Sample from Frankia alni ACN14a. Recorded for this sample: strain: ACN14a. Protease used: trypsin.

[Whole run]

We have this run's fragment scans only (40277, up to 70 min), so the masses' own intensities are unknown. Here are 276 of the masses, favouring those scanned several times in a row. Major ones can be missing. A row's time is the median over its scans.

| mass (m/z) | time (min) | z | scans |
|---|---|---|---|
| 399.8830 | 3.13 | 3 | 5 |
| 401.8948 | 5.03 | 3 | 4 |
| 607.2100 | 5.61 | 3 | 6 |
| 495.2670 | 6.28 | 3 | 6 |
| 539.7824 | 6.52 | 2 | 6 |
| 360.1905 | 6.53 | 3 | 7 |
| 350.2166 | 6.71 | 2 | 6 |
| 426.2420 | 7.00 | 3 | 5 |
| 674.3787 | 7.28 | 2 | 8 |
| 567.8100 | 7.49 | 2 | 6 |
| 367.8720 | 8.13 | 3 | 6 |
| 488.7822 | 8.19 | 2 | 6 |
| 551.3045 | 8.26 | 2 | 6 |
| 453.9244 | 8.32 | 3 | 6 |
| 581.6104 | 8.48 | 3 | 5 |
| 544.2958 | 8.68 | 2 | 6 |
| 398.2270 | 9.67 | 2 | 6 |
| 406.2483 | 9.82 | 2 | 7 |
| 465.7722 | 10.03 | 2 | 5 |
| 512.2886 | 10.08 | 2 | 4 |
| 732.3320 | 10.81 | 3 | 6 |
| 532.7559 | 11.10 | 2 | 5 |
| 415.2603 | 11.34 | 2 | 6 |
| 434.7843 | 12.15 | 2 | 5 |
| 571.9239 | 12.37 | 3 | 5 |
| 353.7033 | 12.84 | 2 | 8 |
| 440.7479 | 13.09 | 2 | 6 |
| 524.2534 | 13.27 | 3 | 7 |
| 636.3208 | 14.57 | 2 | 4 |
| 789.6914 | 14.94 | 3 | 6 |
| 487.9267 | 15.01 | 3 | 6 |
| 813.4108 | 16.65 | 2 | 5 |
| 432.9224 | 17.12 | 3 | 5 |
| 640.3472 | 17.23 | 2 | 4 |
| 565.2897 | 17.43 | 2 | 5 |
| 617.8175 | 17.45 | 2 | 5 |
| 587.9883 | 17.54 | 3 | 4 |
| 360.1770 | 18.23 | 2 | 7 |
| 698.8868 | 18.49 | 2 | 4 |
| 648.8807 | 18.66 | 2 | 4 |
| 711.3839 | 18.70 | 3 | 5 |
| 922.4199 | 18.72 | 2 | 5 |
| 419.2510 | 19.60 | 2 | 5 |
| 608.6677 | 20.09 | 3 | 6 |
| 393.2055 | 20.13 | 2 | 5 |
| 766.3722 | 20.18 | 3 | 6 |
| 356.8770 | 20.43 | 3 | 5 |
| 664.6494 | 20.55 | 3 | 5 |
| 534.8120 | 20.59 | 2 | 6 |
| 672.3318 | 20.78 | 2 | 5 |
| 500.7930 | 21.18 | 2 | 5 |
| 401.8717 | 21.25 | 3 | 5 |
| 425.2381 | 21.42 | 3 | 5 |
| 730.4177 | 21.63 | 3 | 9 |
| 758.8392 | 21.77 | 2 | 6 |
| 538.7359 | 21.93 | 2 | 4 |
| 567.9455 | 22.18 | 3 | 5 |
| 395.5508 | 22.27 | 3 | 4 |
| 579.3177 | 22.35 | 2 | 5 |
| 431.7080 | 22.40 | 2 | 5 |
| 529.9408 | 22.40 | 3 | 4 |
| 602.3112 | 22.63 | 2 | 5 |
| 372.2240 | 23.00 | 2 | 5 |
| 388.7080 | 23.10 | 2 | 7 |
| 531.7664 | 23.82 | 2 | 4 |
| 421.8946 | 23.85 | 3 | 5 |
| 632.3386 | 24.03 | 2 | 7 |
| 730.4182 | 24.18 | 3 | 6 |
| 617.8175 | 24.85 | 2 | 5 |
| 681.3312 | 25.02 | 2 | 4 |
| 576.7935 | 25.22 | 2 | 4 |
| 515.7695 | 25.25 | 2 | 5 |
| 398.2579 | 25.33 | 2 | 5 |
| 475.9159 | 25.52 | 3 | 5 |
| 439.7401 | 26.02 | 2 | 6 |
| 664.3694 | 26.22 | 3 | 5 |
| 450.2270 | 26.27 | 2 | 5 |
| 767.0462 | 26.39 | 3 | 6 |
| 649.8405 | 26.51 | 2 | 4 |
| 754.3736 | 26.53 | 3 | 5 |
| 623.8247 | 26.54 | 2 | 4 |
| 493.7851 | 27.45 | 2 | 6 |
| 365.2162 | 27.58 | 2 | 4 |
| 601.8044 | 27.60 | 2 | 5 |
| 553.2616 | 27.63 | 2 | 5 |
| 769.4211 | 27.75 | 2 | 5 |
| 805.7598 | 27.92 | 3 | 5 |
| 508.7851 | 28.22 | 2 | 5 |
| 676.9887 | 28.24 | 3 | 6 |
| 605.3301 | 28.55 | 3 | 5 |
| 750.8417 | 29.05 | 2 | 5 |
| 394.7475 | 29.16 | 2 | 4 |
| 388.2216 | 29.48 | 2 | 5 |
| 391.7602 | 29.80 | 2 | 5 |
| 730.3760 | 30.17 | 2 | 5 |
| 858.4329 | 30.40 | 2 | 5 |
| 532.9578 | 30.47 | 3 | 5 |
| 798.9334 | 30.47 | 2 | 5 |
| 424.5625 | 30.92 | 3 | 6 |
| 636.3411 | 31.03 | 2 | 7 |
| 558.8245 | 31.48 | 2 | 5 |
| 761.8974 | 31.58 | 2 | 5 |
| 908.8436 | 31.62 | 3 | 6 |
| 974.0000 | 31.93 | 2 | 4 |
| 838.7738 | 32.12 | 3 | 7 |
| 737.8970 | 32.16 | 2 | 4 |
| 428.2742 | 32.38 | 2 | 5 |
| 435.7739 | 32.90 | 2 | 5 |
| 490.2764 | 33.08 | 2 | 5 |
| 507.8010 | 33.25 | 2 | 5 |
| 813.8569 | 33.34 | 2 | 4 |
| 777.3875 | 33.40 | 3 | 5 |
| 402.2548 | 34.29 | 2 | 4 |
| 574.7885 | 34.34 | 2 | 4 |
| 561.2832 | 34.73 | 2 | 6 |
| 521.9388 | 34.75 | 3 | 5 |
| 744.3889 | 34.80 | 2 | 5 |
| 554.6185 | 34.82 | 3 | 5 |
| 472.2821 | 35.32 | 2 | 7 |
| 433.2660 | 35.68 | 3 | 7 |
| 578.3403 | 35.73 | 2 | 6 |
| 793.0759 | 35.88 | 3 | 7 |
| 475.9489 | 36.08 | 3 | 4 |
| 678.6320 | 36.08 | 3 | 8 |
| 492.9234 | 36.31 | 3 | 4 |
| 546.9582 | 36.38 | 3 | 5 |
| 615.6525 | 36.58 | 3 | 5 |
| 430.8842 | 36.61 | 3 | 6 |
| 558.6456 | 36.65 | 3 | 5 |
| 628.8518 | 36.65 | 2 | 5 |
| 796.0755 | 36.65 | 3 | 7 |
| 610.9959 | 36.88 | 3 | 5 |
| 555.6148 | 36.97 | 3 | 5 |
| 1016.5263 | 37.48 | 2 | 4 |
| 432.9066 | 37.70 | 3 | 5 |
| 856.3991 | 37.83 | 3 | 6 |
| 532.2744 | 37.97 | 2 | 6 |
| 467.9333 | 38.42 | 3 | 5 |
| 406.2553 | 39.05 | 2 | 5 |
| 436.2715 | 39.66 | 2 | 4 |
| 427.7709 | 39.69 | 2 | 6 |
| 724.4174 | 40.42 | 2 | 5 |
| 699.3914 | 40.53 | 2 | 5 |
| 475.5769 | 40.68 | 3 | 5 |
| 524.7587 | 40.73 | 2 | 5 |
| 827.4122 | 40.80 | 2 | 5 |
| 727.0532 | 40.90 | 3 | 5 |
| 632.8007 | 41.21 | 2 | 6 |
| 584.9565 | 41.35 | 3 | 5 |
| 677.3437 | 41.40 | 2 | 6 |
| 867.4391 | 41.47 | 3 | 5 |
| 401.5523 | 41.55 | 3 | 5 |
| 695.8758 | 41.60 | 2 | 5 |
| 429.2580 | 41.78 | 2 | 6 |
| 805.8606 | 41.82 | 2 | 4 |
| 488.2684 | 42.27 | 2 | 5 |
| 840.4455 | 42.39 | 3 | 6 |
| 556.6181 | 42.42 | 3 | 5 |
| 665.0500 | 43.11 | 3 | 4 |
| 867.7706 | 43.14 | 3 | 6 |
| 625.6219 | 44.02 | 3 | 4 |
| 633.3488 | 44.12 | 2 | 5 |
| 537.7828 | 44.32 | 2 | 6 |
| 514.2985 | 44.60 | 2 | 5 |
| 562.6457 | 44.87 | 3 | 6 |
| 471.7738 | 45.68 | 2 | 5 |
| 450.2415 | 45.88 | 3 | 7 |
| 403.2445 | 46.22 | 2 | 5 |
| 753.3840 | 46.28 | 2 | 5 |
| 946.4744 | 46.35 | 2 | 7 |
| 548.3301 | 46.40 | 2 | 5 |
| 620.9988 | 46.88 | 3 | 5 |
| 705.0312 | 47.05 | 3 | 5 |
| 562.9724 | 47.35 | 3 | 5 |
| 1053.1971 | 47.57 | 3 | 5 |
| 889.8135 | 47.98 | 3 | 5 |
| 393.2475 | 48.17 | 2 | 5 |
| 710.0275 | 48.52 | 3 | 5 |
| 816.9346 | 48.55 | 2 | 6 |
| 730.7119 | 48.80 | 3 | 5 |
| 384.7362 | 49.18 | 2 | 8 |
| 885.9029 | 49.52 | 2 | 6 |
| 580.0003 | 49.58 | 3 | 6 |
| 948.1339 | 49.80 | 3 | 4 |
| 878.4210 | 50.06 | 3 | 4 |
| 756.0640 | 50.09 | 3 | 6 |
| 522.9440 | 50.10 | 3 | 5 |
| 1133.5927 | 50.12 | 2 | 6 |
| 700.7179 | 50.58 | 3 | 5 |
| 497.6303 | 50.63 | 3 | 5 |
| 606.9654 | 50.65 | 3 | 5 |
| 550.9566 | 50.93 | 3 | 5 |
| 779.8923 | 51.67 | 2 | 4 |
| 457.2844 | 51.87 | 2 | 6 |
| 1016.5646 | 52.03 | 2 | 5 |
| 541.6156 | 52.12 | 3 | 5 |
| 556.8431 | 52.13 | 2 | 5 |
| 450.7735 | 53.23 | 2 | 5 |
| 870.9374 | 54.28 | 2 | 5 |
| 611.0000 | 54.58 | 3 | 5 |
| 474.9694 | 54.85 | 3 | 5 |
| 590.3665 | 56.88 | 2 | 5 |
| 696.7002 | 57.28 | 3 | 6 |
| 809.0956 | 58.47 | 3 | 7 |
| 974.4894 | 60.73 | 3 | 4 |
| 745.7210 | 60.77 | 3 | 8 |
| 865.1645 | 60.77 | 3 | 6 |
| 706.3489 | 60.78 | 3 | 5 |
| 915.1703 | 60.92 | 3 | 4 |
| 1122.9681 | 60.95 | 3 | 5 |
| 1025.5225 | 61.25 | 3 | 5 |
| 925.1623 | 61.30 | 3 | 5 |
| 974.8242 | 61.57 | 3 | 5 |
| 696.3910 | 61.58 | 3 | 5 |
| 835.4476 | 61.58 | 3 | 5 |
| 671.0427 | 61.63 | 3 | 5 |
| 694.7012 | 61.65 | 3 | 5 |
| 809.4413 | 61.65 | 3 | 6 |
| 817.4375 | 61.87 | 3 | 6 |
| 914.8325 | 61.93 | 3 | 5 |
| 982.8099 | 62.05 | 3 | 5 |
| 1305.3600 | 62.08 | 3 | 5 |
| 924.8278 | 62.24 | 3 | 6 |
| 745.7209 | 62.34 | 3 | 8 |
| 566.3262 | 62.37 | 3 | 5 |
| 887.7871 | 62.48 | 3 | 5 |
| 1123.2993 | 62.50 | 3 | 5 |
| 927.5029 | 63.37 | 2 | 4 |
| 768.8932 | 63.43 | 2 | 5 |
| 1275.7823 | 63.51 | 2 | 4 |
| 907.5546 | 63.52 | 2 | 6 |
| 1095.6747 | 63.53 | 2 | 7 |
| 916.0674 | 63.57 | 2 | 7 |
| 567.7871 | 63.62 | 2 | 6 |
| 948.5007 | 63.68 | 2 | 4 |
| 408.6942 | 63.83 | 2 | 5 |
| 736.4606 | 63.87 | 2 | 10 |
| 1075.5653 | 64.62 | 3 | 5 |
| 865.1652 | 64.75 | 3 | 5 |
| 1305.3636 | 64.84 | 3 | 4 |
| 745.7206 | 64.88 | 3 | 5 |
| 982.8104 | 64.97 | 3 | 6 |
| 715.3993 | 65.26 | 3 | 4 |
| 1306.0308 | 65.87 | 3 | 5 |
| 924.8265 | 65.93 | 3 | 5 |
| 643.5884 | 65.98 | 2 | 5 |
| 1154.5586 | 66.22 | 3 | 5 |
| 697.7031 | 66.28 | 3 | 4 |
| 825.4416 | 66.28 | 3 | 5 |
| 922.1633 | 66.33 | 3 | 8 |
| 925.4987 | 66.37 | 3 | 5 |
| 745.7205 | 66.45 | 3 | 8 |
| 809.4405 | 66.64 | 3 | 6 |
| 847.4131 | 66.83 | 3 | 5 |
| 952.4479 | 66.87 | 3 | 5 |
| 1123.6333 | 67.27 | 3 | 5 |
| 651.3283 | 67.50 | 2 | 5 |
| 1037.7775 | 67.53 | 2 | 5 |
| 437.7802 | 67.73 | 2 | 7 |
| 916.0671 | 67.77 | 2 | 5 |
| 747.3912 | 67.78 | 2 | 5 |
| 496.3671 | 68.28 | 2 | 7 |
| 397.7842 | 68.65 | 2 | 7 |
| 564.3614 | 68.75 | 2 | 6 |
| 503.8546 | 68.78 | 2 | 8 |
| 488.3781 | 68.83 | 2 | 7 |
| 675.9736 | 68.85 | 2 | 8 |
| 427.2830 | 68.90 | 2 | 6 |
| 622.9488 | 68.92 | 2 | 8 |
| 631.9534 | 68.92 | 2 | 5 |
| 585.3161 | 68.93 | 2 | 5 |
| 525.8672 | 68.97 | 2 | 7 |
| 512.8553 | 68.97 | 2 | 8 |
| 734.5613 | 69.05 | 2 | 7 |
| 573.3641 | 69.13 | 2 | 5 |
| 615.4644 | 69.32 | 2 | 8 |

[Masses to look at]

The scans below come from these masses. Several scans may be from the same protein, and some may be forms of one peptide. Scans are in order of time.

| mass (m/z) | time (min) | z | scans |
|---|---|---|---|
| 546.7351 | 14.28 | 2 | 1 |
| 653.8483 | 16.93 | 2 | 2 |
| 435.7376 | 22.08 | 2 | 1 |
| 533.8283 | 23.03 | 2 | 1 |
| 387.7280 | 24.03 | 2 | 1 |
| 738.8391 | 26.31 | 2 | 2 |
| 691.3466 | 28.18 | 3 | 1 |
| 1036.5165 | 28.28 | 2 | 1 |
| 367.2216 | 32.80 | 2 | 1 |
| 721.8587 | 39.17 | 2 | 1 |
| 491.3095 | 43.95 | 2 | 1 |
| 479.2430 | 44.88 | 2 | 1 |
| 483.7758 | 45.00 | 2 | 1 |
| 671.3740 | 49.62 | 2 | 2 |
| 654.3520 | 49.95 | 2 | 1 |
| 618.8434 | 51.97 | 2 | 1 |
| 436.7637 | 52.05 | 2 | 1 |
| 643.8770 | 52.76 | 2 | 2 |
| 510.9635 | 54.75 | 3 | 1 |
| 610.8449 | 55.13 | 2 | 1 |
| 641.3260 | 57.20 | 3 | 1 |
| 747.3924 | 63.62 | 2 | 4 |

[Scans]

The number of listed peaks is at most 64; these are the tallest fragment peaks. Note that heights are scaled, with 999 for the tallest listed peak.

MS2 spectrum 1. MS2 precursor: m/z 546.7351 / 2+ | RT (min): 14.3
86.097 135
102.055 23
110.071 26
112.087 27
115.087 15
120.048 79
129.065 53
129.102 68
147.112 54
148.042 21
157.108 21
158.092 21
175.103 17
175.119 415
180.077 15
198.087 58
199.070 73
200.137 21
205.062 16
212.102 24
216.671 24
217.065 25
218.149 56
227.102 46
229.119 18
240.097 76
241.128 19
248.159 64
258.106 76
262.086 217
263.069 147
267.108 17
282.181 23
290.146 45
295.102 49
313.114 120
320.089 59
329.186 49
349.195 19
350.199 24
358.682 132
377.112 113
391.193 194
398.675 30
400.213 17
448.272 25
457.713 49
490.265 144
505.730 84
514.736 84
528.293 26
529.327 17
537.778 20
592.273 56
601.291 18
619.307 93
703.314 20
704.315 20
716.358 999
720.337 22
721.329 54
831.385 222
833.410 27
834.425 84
Interpreted peaks: y1 (175.119), y2 (290.146), y3 (391.193), y4 (490.265), y5 (619.307), y6 (716.358), y6²⁺ (358.682), y7 (831.385), b3 (262.086), b4 (377.112), y1-H2O (157.108), y1-NH3 (158.092), y5-H2O (601.291), b3-CH4SO (198.087), b4-CH4SO (313.114), p-CH4SO²⁺ (514.736), int(PE) (227.102), int(EV) (229.119), int(M[+15.9949]D) (263.069), int(GM[+15.9949]D) (320.089), E immonium (102.055), R-NH3 immonium (112.087)
Likeliest peptide: GGM[+15.9949]DPEVTDR
Match confidence: very strong, 99%

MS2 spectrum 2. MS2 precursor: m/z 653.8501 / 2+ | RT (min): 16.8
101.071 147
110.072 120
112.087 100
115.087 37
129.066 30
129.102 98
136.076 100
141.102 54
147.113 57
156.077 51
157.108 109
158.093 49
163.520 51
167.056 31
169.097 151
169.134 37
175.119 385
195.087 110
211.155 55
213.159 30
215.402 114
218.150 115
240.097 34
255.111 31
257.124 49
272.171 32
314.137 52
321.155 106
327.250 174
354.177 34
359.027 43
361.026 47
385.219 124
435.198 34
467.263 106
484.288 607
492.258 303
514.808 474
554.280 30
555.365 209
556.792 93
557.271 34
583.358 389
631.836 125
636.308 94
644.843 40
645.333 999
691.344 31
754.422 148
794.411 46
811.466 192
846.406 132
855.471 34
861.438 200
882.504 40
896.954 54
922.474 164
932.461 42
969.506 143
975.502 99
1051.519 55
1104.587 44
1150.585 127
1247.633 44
Interpreted peaks: y1 (175.119), y7 (794.411), y8 (922.474), y9 (1051.519), y10 (1150.585), b3 (385.219), b7 (754.422), b8 (855.471), b9 (969.506), y1-H2O (157.108), y1-NH3 (158.093), y2-NH3 (321.155), y3-NH3 (435.198), p-H2O²⁺ (644.843), p-NH3²⁺ (645.333), Q immonium (101.071), R-NH3 immonium (112.087), Y immonium (136.076)
Likeliest peptide: RVEQAAVTNYR
Match confidence: very strong, 99%

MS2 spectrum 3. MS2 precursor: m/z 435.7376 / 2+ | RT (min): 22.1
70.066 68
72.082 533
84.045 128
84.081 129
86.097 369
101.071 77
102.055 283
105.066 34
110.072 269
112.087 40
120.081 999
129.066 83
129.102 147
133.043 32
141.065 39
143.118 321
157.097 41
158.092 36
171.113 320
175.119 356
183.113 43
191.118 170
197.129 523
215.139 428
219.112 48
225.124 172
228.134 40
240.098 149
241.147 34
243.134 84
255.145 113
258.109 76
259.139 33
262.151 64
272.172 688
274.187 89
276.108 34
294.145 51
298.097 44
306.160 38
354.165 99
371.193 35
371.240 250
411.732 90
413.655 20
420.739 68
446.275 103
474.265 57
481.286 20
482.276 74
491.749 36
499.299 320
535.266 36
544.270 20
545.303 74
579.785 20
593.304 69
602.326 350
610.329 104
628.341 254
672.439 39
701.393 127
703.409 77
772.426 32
Interpreted peaks: y1 (175.119), y2 (272.172), y3 (371.240), y4 (499.299), y5 (628.341), b2 (243.134), y1-NH3 (158.092), y2-NH3 (255.145), y4-H2O (481.286), y4-NH3 (482.276), y5-H2O (610.329), y5-NH3²⁺ (306.160), b2-H2O (225.124), b3-H2O (354.165), a1 (102.055), a2 (215.139), int(VP) (197.129), int(QV) (228.134), int(EQ-H2O) (240.098), int(EQ) (258.109), int(LEQ) (371.193), P immonium (70.066), V immonium (72.082), E-H2O immonium (84.045), L/I immonium (86.097), Q immonium (101.071), R-NH3 immonium (112.087)
Likeliest peptide: ELEQVPR
Match confidence: very strong, 99%
Probably co-isolated: VAVGAAEVR, charge 2, m/z 436.25; its peaks: b2 (171.113), y2 (274.187), y4 (474.265), y5 (545.303), y6 (602.326), y7 (701.393)

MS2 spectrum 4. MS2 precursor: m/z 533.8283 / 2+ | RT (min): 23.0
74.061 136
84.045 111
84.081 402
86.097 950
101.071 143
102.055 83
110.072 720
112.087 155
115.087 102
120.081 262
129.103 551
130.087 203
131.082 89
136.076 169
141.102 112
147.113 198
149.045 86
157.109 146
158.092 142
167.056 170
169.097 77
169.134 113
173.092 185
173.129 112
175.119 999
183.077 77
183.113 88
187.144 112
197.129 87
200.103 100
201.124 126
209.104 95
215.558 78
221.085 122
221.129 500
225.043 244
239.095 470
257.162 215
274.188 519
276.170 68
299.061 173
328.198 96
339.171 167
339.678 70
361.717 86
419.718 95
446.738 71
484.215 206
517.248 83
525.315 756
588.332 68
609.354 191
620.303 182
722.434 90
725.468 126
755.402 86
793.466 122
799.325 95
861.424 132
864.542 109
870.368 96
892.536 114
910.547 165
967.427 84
Interpreted peaks: y1 (175.119), y2 (274.188), y7 (725.468), y10 (910.547), b7 (609.354), b8 (722.434), b8²⁺ (361.717), b9 (793.466), b10 (892.536), y1-H2O (157.109), y1-NH3 (158.092), y2-NH3 (257.162), y3-NH3 (328.198), a10 (864.542), p-NH3²⁺ (525.315), L/I immonium (86.097), R-NH3 immonium (112.087)
Likeliest peptide: RGGAPAVIAVR
Match confidence: very strong, 99%

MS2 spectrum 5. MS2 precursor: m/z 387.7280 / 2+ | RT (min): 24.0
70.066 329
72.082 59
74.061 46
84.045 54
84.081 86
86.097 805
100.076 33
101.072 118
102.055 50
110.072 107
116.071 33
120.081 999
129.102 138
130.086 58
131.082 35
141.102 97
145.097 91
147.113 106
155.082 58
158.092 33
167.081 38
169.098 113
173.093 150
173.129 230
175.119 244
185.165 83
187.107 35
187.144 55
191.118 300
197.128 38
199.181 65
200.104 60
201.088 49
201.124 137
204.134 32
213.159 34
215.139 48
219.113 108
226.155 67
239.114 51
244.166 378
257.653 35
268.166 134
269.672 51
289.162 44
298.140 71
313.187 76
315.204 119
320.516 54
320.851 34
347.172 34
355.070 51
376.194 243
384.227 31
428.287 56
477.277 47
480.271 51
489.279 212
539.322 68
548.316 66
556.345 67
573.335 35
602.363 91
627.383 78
Interpreted peaks: y1 (147.113), y2 (244.166), y3 (315.204), y4 (428.287), y5 (556.345), y6 (627.383), b2 (219.113), b3 (347.172), y1-H2O (129.102), y1-NH3 (130.086), y2-H2O (226.155), y5-NH3 (539.322), a2 (191.118), int(AP-CO) (141.102), int(AP) (169.098), int(AQ) (200.104), int(AQI) (313.187), int(AQIA) (384.227), P immonium (70.066), Q-NH3 immonium (84.045), K-NH3 immonium (84.081), L/I immonium (86.097), Q immonium (101.072), F immonium (120.081)
Likeliest peptide: FAQIAPK
Match confidence: very strong, 99%

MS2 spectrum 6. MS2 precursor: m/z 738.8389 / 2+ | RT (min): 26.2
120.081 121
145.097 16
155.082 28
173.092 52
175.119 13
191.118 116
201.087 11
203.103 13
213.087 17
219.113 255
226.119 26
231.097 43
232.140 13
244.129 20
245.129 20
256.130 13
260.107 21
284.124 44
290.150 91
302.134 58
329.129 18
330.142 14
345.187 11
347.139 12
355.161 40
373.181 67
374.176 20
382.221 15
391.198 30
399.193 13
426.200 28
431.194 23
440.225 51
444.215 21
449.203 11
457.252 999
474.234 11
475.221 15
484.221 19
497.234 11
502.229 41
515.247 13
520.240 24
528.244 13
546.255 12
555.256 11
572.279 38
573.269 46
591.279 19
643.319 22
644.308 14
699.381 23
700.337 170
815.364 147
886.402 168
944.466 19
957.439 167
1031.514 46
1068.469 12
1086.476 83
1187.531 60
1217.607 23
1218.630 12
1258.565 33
Interpreted peaks: y2 (232.140), y5 (457.252), y6 (572.279), y7 (643.319), y8 (700.337), y9 (815.364), y10 (886.402), y11 (957.439), y12 (1086.476), y13 (1187.531), y14 (1258.565), b2 (219.113), b3 (290.150), b4 (391.198), b5 (520.240), b6 (591.279), y5-NH3 (440.225), y6-NH3 (555.256), y12-H2O (1068.469), b5-H2O (502.229), b6-H2O (573.269), b7-H2O (644.308), a2 (191.118), int(AT-CO) (145.097), int(PG) (155.082), int(AT) (173.092), int(EA) (201.087), int(TE-CO) (203.103), int(DP) (213.087), int(PGA) (226.119), int(TE) (231.097), int(AAT) (244.129), int(ADP) (284.124), int(ATE) (302.134), int(PGAR) (382.221), F immonium (120.081)
Likeliest peptide: FAATEAADGADPGARG
Match confidence: very strong, 99%
Probably co-isolated: VC[+57.0215]SVSGSTPAENIR, charge 2, m/z 738.86; its peaks: y1 (175.119), b2 (260.107), b3 (347.139), y6 (699.381), y10 (1031.514), y12 (1217.607)

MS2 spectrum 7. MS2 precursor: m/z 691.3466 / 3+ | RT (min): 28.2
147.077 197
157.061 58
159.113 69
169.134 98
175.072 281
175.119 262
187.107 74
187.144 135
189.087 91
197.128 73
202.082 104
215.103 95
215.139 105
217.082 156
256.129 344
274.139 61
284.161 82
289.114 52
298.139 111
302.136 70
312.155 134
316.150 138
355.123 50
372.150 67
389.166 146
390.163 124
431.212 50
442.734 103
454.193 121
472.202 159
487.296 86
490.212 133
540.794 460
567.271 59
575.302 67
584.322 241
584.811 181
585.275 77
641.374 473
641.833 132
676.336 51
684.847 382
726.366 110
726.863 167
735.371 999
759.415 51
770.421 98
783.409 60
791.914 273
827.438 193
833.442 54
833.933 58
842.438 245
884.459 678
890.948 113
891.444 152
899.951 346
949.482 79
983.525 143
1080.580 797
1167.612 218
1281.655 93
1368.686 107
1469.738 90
Interpreted peaks: y1 (175.119), y4 (487.296), y6 (641.374), y7 (770.421), y8 (827.438), y9 (884.459), y9²⁺ (442.734), y10 (983.525), y11 (1080.580), y11²⁺ (540.794), y12 (1167.612), y13 (1281.655), y14 (1368.686), y14²⁺ (684.847), y15 (1469.738), y15²⁺ (735.371), y16²⁺ (791.914), y17²⁺ (842.438), y18²⁺ (899.951), y19²⁺ (949.482), b2 (175.072), b3 (274.139), b4 (389.166), b5 (490.212), y12-H2O²⁺ (575.302), y14-NH3²⁺ (676.336), y15-H2O²⁺ (726.366), y15-NH3²⁺ (726.863), y18-H2O²⁺ (890.948), y18-NH3²⁺ (891.444), b2-H2O (157.061), b3-H2O (256.129), b5-H2O (472.202), a2 (147.077), int(SV-CO) (159.113), int(PV-CO) (169.134), int(SV) (187.107), int(TI-CO) (187.144), int(TS) (189.087), int(PV) (197.128), int(SN) (202.082), int(VD) (215.103), int(TI) (215.139), int(DT) (217.082), int(SPV) (284.161), int(SNS) (289.114), int(VDT-H2O) (298.139), int(SVD) (302.136), int(VDT) (316.150), int(TSNS) (390.163), int(DTIT) (431.212)
Likeliest peptide: SSVDTITSNSPVGGEGPPSKR
Match confidence: very strong, 99%

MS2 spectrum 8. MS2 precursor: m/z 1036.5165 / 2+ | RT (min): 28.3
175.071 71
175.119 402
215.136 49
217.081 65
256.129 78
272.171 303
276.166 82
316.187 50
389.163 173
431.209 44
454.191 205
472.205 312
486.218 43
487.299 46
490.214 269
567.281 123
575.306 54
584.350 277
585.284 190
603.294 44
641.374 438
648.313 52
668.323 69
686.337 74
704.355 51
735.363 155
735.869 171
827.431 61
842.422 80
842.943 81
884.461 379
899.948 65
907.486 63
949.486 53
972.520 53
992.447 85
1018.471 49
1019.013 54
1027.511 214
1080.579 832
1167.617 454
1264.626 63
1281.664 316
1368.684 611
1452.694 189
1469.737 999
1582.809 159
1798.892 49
Same neutral mass as scan 7, in a different charge state and at about the same time. The peaks in common include scan 7's y12, y13, y14, y15, y15²⁺, y17²⁺, y18²⁺ and y19²⁺.
Interpreted peaks: y1 (175.119), y4 (487.299), y5 (584.350), y6 (641.374), y8 (827.431), y9 (884.461), y11 (1080.579), y12 (1167.617), y13 (1281.664), y14 (1368.684), y15 (1469.737), y15²⁺ (735.363), y16 (1582.809), y17²⁺ (842.422), y18 (1798.892), y18²⁺ (899.948), y19²⁺ (949.486), b2 (175.071), b4 (389.163), b5 (490.214), b6 (603.294), b7 (704.355), b10 (992.447), y12-H2O²⁺ (575.306), y13-NH3 (1264.626), y15-NH3 (1452.694), b3-H2O (256.129), b5-H2O (472.205), b6-H2O (585.284), b7-H2O (686.337), p-H2O²⁺ (1027.511), int(DT) (217.081), int(TIT) (316.187), y15²⁺ iso1 (735.869)
Likeliest peptide: SSVDTITSNSPVGGEGPPSKR
Match confidence: very strong, 99%

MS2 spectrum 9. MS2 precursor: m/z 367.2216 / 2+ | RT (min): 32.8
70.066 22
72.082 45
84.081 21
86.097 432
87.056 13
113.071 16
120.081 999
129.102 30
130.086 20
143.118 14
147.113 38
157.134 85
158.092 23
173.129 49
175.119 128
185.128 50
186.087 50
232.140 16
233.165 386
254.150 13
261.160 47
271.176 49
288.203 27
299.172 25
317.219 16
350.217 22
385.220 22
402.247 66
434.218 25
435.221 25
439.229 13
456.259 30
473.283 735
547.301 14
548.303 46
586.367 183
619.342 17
Interpreted peaks: y1 (175.119), y2 (232.140), y4 (402.247), y5 (473.283), y6 (586.367), b2 (261.160), y1-NH3 (158.092), y4-NH3 (385.220), y5-NH3 (456.259), a2 (233.165), int(LA-CO) (157.134), int(LA) (185.128), int(ALGG) (299.172), L/I immonium (86.097), F immonium (120.081)
Likeliest peptide: FLALGGR
Match confidence: very strong, 99%

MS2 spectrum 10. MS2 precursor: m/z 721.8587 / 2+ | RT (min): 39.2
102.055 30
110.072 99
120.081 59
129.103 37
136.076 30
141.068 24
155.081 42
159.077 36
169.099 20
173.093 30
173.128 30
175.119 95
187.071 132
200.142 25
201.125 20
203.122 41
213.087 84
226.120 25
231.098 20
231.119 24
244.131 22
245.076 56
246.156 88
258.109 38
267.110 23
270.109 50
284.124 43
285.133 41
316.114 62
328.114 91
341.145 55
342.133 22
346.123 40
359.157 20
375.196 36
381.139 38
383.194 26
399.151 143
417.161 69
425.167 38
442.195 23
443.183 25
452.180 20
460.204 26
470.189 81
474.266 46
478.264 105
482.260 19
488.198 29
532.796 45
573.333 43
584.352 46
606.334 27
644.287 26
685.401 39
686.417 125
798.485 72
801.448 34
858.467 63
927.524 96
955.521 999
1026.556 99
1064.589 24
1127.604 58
Interpreted peaks: y1 (175.119), y2 (246.156), y3 (375.196), y4 (474.266), y5 (573.333), y6 (686.417), y7 (801.448), y8 (858.467), y9 (955.521), y9²⁺ (478.264), y10 (1026.556), y11 (1127.604), b2 (187.071), b3 (316.114), b4 (417.161), b5 (488.198), b4-H2O (399.151), b5-H2O (470.189), a2 (159.077), a5 (460.204), int(PG) (155.081), int(AP) (169.099), int(TA) (173.093), int(ET-H2O) (213.087), int(APG) (226.120), int(ET) (231.098), int(DE) (245.076), int(PGD) (270.109), int(DET-H2O) (328.114), int(APGD) (341.145), int(DET) (346.123), int(PGDL) (383.194), int(PGDLV) (482.260), E immonium (102.055)
Likeliest peptide: ADETAPGDLVVEAR
Match confidence: very strong, 99%

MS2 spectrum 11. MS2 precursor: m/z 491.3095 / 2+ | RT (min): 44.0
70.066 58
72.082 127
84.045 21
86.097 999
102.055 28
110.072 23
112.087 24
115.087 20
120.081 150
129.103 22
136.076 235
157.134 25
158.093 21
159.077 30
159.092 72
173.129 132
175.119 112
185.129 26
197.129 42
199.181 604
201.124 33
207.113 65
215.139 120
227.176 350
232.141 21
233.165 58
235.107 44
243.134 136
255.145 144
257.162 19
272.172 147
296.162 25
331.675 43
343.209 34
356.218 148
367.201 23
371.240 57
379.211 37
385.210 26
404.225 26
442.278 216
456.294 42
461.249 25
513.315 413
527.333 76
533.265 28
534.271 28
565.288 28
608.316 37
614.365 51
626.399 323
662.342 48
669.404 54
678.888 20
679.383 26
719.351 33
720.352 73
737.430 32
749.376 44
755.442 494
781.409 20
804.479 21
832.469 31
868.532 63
Interpreted peaks: y1 (175.119), y2 (272.172), y3 (371.240), y4 (442.278), y5 (513.315), y5²⁺ (257.162), y6 (626.399), y7 (755.442), y8 (868.532), b2 (227.176), b3 (356.218), y1-NH3 (158.093), y2-NH3 (255.145), y7-H2O (737.430), a2 (199.181), int(IA-CO) (157.134), int(IA) (185.129), int(VP) (197.129), int(LE-CO) (215.139), int(LE) (243.134), int(EIAA) (385.210), P immonium (70.066), V immonium (72.082), E-H2O immonium (84.045), L/I immonium (86.097), E immonium (102.055), R-NH3 immonium (112.087)
Likeliest peptide: ILEIAAVPR
Match confidence: very strong, 99%
Probably co-isolated: YASPWFGR, charge 2, m/z 492.24; its peaks: y2 (232.141), b2 (235.107), y3 (379.211), y4 (565.288), y5 (662.342), y6 (749.376)

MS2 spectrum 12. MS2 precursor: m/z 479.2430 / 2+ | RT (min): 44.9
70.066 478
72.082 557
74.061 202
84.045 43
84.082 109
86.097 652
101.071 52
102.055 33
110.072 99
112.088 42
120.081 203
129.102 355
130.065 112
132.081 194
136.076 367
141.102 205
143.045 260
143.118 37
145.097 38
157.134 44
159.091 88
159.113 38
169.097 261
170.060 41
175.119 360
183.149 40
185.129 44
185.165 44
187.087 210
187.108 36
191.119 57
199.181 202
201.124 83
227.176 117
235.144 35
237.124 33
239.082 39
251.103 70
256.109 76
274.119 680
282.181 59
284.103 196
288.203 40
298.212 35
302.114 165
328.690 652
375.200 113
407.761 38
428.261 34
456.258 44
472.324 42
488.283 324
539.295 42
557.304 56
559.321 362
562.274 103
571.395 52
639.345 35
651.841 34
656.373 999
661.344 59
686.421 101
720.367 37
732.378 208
Interpreted peaks: y1 (175.119), y3 (375.200), y4 (488.283), y5 (559.321), y6 (656.373), y6²⁺ (328.690), b2 (302.114), y6-NH3 (639.345), b2-H2O (284.103), a2 (274.119), int(PA-CO) (141.102), int(AL-CO) (157.134), int(PA) (169.097), int(AL) (185.129), int(PAL) (282.181), P immonium (70.066), E-H2O immonium (84.045), L/I immonium (86.097), E immonium (102.055), R-NH3 immonium (112.088), W immonium (159.091)
Likeliest peptide: DWPALAER
Match confidence: very strong, 99%

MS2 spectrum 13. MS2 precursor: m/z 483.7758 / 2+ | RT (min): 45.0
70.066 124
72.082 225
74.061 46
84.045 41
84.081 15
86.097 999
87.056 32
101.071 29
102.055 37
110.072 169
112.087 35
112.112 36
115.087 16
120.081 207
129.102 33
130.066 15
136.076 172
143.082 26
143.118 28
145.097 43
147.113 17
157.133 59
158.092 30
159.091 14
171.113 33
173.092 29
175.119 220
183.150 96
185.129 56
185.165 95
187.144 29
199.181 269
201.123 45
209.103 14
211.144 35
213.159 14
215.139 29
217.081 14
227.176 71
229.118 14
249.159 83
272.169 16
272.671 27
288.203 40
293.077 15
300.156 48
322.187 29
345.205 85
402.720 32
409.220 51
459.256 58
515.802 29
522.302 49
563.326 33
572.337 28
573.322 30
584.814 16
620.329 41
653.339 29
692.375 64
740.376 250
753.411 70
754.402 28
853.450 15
Interpreted peaks: y1 (175.119), y3 (409.220), y4 (522.302), y5 (653.339), y6 (740.376), b2 (227.176), y1-NH3 (158.092), a2 (199.181), int(LS) (201.123), L/I immonium (86.097), R-NH3 immonium (112.087), Y immonium (136.076)
Likeliest peptide: LLSMIYAR
Match confidence: very strong, 99%

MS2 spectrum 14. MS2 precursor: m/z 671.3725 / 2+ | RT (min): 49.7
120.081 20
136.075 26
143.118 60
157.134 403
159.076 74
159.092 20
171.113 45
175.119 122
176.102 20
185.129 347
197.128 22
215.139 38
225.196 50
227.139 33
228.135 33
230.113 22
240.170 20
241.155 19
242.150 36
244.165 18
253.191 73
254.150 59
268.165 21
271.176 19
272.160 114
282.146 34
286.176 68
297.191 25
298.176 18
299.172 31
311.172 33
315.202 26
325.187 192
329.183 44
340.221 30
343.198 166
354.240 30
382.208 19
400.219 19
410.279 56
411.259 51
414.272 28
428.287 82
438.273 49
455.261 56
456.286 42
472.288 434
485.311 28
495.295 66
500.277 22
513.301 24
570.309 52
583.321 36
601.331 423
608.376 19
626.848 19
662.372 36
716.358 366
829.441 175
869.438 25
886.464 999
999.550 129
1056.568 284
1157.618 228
Interpreted peaks: y1 (175.119), y4 (472.288), y5 (601.331), y6 (716.358), y7 (829.441), y8 (886.464), y9 (999.550), y9²⁺ (500.277), y10 (1056.568), y11 (1157.618), b2 (185.129), b3 (286.176), b4 (343.198), b5 (456.286), b6 (513.301), y2-NH3 (271.176), y4-NH3 (455.261), y5-H2O (583.321), y8-NH3 (869.438), y11-H2O²⁺ (570.309), y12-H2O²⁺ (626.848), b3-H2O (268.165), b4-H2O (325.187), b5-H2O (438.273), b6-H2O (495.295), b7-H2O (608.376), a2 (157.134), a4 (315.202), a5 (428.287), a6 (485.311), p-H2O²⁺ (662.372), int(GL-CO) (143.118), int(TG) (159.076), int(GL) (171.113), int(LT-H2O) (197.128), int(LT) (215.139), int(GLG) (228.135), int(LTG-H2O) (254.150), int(LTG) (272.160), int(PSL) (298.176), int(TGLG) (329.183)
Likeliest peptide: ALTGLGLDEPSLR
Match confidence: very strong, 99%

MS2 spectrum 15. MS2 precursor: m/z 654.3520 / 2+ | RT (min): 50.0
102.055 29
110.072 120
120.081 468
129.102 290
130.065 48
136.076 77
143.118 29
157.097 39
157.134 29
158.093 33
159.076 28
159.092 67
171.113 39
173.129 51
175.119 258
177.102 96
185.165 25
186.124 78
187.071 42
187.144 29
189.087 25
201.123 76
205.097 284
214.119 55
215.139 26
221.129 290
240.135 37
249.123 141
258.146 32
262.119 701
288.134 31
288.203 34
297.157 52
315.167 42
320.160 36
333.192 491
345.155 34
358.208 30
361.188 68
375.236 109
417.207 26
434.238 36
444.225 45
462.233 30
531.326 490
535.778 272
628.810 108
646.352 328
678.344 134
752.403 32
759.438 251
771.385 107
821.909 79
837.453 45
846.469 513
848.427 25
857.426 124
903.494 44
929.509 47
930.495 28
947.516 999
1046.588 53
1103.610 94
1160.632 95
Interpreted peaks: y1 (175.119), y2 (288.203), y3 (375.236), y5 (531.326), y6 (646.352), y7 (759.438), y8 (846.469), y9 (947.516), y10 (1046.588), y11 (1103.610), y12 (1160.632), b2 (205.097), b3 (262.119), b4 (361.188), b5 (462.233), y1-NH3 (158.093), y3-NH3 (358.208), y6-NH3²⁺ (315.167), y9-H2O (929.509), y9-NH3 (930.495), b5-H2O (444.225), a2 (177.102), a4 (333.192), a5 (434.238), int(GV-CO) (129.102), int(GV) (157.097), int(VT-CO) (173.129), int(TS) (189.087), int(VT) (201.123), int(GGV) (214.119), int(GVT-H2O) (240.135), int(GVT) (258.146), F immonium (120.081)
Likeliest peptide: FGGVTSLDGVSLR
Match confidence: very strong, 99%

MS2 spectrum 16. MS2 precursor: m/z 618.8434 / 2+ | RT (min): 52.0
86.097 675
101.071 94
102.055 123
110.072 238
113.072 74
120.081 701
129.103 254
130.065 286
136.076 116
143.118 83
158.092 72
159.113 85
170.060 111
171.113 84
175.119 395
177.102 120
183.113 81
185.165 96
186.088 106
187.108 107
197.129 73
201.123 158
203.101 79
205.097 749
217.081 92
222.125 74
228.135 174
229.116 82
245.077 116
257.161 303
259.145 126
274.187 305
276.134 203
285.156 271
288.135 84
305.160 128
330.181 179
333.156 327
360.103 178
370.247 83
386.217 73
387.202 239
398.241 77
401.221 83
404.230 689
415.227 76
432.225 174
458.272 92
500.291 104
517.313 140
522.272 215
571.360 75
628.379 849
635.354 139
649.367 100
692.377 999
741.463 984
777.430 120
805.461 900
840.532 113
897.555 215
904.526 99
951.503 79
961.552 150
Interpreted peaks: y1 (175.119), y2 (274.187), y4 (522.272), y5 (635.354), y6 (692.377), y7 (805.461), y8 (904.526), y9 (961.552), b2 (205.097), b3 (276.134), b4 (333.156), b5 (432.225), y1-NH3 (158.092), y2-NH3 (257.161), y4-CH4SO (458.272), y5-CH4SO (571.360), y6-CH4SO (628.379), y7-CH4SO (741.463), y8-CH4SO (840.532), y9-CH4SO (897.555), a2 (177.102), a4 (305.160), a5 (404.230), int(LG-CO) (143.118), int(LG) (171.113), int(GAG) (186.088), int(AGV) (228.135), int(GAGV) (285.156), L/I immonium (86.097), F immonium (120.081)
Likeliest peptide: FGAGVLGLTM[+15.9949]VR
Match confidence: very strong, 99%

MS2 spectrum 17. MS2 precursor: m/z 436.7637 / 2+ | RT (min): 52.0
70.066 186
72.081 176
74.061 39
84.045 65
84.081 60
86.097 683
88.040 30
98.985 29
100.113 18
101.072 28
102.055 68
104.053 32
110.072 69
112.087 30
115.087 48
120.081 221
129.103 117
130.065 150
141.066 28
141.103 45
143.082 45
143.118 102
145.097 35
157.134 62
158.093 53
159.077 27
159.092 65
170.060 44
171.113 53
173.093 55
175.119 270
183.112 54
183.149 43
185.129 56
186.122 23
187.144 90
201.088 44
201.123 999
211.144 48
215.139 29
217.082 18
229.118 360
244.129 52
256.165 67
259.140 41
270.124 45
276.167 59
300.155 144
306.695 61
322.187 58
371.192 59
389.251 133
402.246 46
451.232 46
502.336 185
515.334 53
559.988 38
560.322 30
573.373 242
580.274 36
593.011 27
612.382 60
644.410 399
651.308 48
Interpreted peaks: y1 (175.119), y2 (276.167), y3 (389.251), y4 (502.336), y5 (573.373), y6 (644.410), b2 (229.118), b3 (300.155), b4 (371.192), y1-NH3 (158.093), y2-NH3 (259.140), a1 (88.040), a2 (201.123), int(AA-CO) (115.087), int(AA) (143.082), int(LA-CO) (157.134), int(LA) (185.129), int(IT-CO) (187.144), int(IT) (215.139), int(LAA) (256.165), T immonium (74.061), L/I immonium (86.097), R-NH3 immonium (112.087)
Likeliest peptide: DLAALITR
Match confidence: very strong, 99%
Probably co-isolated: TAAVAEIAEEFR, charge 3, m/z 436.23; its peaks: b2 (173.093), b3 (244.129), y2 (322.187), y3 (451.232), y4 (580.274), y5 (651.308)

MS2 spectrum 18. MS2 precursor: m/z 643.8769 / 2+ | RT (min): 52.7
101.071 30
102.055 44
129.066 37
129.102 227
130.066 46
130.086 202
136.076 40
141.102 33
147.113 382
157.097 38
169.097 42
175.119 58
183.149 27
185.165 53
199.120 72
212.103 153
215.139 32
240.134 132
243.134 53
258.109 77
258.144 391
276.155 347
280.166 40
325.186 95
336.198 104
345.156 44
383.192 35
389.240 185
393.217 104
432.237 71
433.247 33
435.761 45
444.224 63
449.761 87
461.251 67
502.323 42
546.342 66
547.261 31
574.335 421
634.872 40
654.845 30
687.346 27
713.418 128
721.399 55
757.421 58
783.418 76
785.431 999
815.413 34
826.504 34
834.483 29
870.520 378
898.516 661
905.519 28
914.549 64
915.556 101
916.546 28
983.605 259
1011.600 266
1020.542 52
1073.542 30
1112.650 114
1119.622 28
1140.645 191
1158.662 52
Interpreted peaks: -
Likeliest peptide: unassigned
Part of the spectrum fits: APVDAIAFSLQR, charge 2, m/z 644.36; its peaks: b2 (169.097), y1 (175.119), b4 (383.192), y6 (721.399), y7 (834.483), y8 (905.519), y9 (1020.542), y10 (1119.622)

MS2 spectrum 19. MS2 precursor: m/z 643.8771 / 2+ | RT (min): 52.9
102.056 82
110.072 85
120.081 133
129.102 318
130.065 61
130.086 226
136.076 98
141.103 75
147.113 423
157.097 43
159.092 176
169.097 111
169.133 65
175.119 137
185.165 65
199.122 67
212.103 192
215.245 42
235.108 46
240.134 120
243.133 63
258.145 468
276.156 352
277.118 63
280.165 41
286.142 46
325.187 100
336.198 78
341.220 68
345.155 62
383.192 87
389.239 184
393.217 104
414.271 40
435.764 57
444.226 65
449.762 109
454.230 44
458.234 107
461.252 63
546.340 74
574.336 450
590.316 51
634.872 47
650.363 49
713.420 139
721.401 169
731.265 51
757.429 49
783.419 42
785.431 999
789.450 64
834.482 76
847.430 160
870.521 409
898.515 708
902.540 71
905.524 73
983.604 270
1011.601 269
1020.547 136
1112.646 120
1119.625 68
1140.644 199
Interpreted peaks: y1 (147.113), y2 (276.156), y3 (389.239), b8 (898.515), b8²⁺ (449.762), b9 (1011.601), b10 (1140.644), y1-H2O (129.102), y1-NH3 (130.086), y2-H2O (258.145), y10-H2O (1112.646), a8 (870.521), a9 (983.604), p-H2O²⁺ (634.872), int(VGE) (286.142), E immonium (102.056)
Likeliest peptide: RKNTLVGELEK
Match confidence: very weak, 30%
Probably co-isolated: APVDAIAFSLQR, charge 2, m/z 644.36; its peaks: b2 (169.097), y1 (175.119), b4 (383.192), b5 (454.230), y5 (650.363), y6 (721.401), y7 (834.482), y8 (905.524), y9 (1020.547), y10 (1119.625)

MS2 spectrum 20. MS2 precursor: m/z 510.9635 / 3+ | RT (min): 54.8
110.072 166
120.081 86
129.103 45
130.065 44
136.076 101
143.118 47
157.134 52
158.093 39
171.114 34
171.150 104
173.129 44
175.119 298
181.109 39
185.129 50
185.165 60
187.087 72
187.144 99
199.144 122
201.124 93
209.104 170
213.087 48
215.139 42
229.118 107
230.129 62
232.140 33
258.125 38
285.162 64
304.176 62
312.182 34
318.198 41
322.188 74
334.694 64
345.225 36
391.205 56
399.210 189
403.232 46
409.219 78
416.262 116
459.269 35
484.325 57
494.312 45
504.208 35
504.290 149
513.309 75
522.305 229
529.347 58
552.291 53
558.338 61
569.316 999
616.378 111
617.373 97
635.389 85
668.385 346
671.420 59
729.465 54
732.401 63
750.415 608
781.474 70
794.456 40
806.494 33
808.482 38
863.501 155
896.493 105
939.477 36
Interpreted peaks: y1 (175.119), y2 (312.182), y3 (399.210), y5 (569.316), y5²⁺ (285.162), y6 (668.385), y6²⁺ (334.694), y7 (781.474), y8 (896.493), b2 (209.104), b3 (322.188), b4 (409.219), b5 (522.305), b6 (635.389), b6²⁺ (318.198), b7 (750.415), b8 (863.501), y1-NH3 (158.093), y5-NH3 (552.291), b3-H2O (304.176), b4-H2O (391.205), b5-H2O (504.290), b6-H2O (617.373), b7-H2O (732.401), a2 (181.109), a5 (494.312), int(GL-CO) (143.118), int(AL-CO) (157.134), int(GL) (171.114), int(LS-CO) (173.129), int(AL) (185.129), int(LS) (201.124), int(LD) (229.118), H immonium (110.072)
Likeliest peptide: HALSLLDLVGLSHR
Match confidence: very strong, 99%

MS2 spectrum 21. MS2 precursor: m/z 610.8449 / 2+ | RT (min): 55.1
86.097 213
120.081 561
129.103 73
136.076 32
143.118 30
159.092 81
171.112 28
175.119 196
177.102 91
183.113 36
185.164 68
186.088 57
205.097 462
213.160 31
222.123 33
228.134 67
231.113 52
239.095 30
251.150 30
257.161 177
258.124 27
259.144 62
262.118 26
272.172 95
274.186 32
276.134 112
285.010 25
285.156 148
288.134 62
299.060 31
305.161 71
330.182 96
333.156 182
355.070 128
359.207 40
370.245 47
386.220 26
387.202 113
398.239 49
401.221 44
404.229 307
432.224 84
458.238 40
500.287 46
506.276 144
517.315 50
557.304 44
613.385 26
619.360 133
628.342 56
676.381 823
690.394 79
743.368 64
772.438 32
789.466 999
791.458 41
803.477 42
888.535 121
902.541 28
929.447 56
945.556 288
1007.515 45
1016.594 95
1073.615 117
Against scan 16, this peptide measures about 16.00 Da lighter. Recurring here: scan 16's b2, b3, b4, b5, y1 and y2. Shifted by that mass: that scan's y4 to 506.276, y5 to 619.360, y6 to 676.381, y7 to 789.466, y8 to 888.535.
Interpreted peaks: y1 (175.119), y2 (274.186), y4 (506.276), y5 (619.360), y6 (676.381), y7 (789.466), y8 (888.535), y9 (945.556), y10 (1016.594), y11 (1073.615), b2 (205.097), b3 (276.134), b4 (333.156), b5 (432.224), y2-NH3 (257.161), y6-NH3²⁺ (330.182), y7-NH3 (772.438), y10-NH3²⁺ (500.287), b3-H2O (258.124), a2 (177.102), a4 (305.161), a5 (404.229), int(LG-CO) (143.118), int(LG) (171.112), int(VL-CO) (185.164), int(GAG) (186.088), int(VL) (213.160), int(AGV) (228.134), int(GAGV) (285.156), L/I immonium (86.097), F immonium (120.081)
Likeliest peptide: FGAGVLGLTMVR
Match confidence: very strong, 99%
Probably co-isolated: HLPVTAALVWDAVGEPR, charge 3, m/z 611.00; its peaks: b2 (251.150), y2 (272.172), y4 (458.238), y5 (557.304), y6 (628.342), b7 (690.394), y7 (743.368), b8 (803.477), b9 (902.541), y8 (929.447)

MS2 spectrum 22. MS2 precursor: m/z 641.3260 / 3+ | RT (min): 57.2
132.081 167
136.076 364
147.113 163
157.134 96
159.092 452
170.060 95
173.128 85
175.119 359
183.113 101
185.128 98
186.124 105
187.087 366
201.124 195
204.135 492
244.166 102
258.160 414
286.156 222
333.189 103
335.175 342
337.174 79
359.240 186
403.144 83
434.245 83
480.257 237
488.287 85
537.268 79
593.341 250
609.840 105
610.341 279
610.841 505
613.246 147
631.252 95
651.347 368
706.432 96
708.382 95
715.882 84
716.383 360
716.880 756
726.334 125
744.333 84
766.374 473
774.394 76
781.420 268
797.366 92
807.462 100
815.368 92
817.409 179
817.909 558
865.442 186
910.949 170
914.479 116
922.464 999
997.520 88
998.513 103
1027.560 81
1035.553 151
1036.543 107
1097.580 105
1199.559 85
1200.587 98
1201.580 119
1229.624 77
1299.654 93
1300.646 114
Interpreted peaks: y1 (175.119), y3 (359.240), y4 (488.287), y5 (651.347), y6 (766.374), y7 (865.442), y8 (922.464), y9 (1035.553), b6 (631.252), b6-H2O (613.246), b7-H2O (726.334), b8-H2O (797.366), a2 (201.124), int(DTDA) (403.144), Y immonium (136.076)
Likeliest peptide: EVDTDALAAIGVDYEAIR as its M+1 isotope
Match confidence: very strong, 99%

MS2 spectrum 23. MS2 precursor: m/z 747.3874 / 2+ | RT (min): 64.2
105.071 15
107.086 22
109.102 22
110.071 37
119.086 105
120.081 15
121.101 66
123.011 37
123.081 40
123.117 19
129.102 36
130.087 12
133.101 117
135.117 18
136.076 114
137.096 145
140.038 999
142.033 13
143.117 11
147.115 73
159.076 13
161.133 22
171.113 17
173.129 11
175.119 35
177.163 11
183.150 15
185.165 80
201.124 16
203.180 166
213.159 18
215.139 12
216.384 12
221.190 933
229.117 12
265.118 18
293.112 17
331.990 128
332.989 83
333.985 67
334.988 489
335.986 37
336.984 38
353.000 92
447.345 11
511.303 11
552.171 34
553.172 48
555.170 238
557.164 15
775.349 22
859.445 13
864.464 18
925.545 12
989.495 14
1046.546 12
Interpreted peaks: -
Likeliest peptide: unknown

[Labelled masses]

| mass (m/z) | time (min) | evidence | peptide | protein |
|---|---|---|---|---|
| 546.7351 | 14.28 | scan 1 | GGM[+15.9949]DPEVTDR | Polysaccharide chain length determinant N-terminal domain-containing protein (Q0RCF3) |
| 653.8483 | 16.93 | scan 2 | RVEQAAVTNYR | acsA |
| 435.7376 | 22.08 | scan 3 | ELEQVPR | Polysaccharide chain length determinant N-terminal domain-containing protein (Q0RCF3) |
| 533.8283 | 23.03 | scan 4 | RGGAPAVIAVR | acsA |
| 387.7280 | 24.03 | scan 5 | FAQIAPK | acsA |
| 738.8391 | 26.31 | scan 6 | FAATEAADGADPGARG | Clp R domain-containing protein (Q0RUE2) |
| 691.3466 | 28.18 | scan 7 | SSVDTITSNSPVGGEGPPSKR | Polysaccharide chain length determinant N-terminal domain-containing protein (Q0RCF3) |
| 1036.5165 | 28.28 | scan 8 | SSVDTITSNSPVGGEGPPSKR | Polysaccharide chain length determinant N-terminal domain-containing protein (Q0RCF3) |
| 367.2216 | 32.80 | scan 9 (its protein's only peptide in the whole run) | FLALGGR | Acetyltransferase (Q0RIW4) (rests on one peptide) |
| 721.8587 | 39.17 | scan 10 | ADETAPGDLVVEAR | braF |
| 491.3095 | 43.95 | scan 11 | ILEIAAVPR | acsA |
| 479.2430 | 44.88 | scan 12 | DWPALAER | Polysaccharide chain length determinant N-terminal domain-containing protein (Q0RCF3) |
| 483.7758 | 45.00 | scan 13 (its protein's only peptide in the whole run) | LLSMIYAR | ArsR-family transcriptional regulator (Q0RKE6) (rests on one peptide) |
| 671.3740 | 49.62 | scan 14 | ALTGLGLDEPSLR | Clp R domain-containing protein (Q0RUE2) |
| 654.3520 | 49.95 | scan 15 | FGGVTSLDGVSLR | braF |
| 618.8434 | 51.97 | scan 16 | FGAGVLGLTM[+15.9949]VR | Clp R domain-containing protein (Q0RUE2) |
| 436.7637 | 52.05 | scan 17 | DLAALITR | braF |
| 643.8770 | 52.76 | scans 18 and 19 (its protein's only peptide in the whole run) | RKNTLVGELEK (only a guess) | Transposase (Q0RMF3), if the peptide is right (rests on one peptide) |
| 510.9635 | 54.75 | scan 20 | HALSLLDLVGLSHR | braF |
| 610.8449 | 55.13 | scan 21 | FGAGVLGLTMVR | Clp R domain-containing protein (Q0RUE2) |
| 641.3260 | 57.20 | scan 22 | EVDTDALAAIGVDYEAIR as its M+1 isotope | Clp R domain-containing protein (Q0RUE2) |
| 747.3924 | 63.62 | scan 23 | unassigned | - |

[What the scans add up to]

- Scans 1, 3, 7, 8 and 12: 4 peptides of Polysaccharide chain length determinant N-terminal domain-containing protein (FRAAL6249, Q0RCF3). These scans cover residues 448-462 and 487-517 of its 523 residues.
- Scans 2, 4, 5 and 11: 4 peptides of Acetoacetyl-CoA synthetase (Acyl-activating enzyme 1) (acsA, Q0RDY8). These scans cover residues 14-24, 98-108, 183-189 and 602-610 of its 669 residues.
- Scans 6, 14, 16, 21 and 22: 4 peptides of Clp R domain-containing protein (FRAAL0118, Q0RUE2). These scans cover residues 47-59, 74-91, 98-109 and 184-199 of its 199 residues.
- Scans 10, 15, 17 and 20: 4 peptides of Branched-chain amino acid transport protein (ABC superfamily, atp_bind) (braF, Q0RSQ9). These scans cover residues 9-22, 28-40, 151-164 and 209-216 of its 320 residues.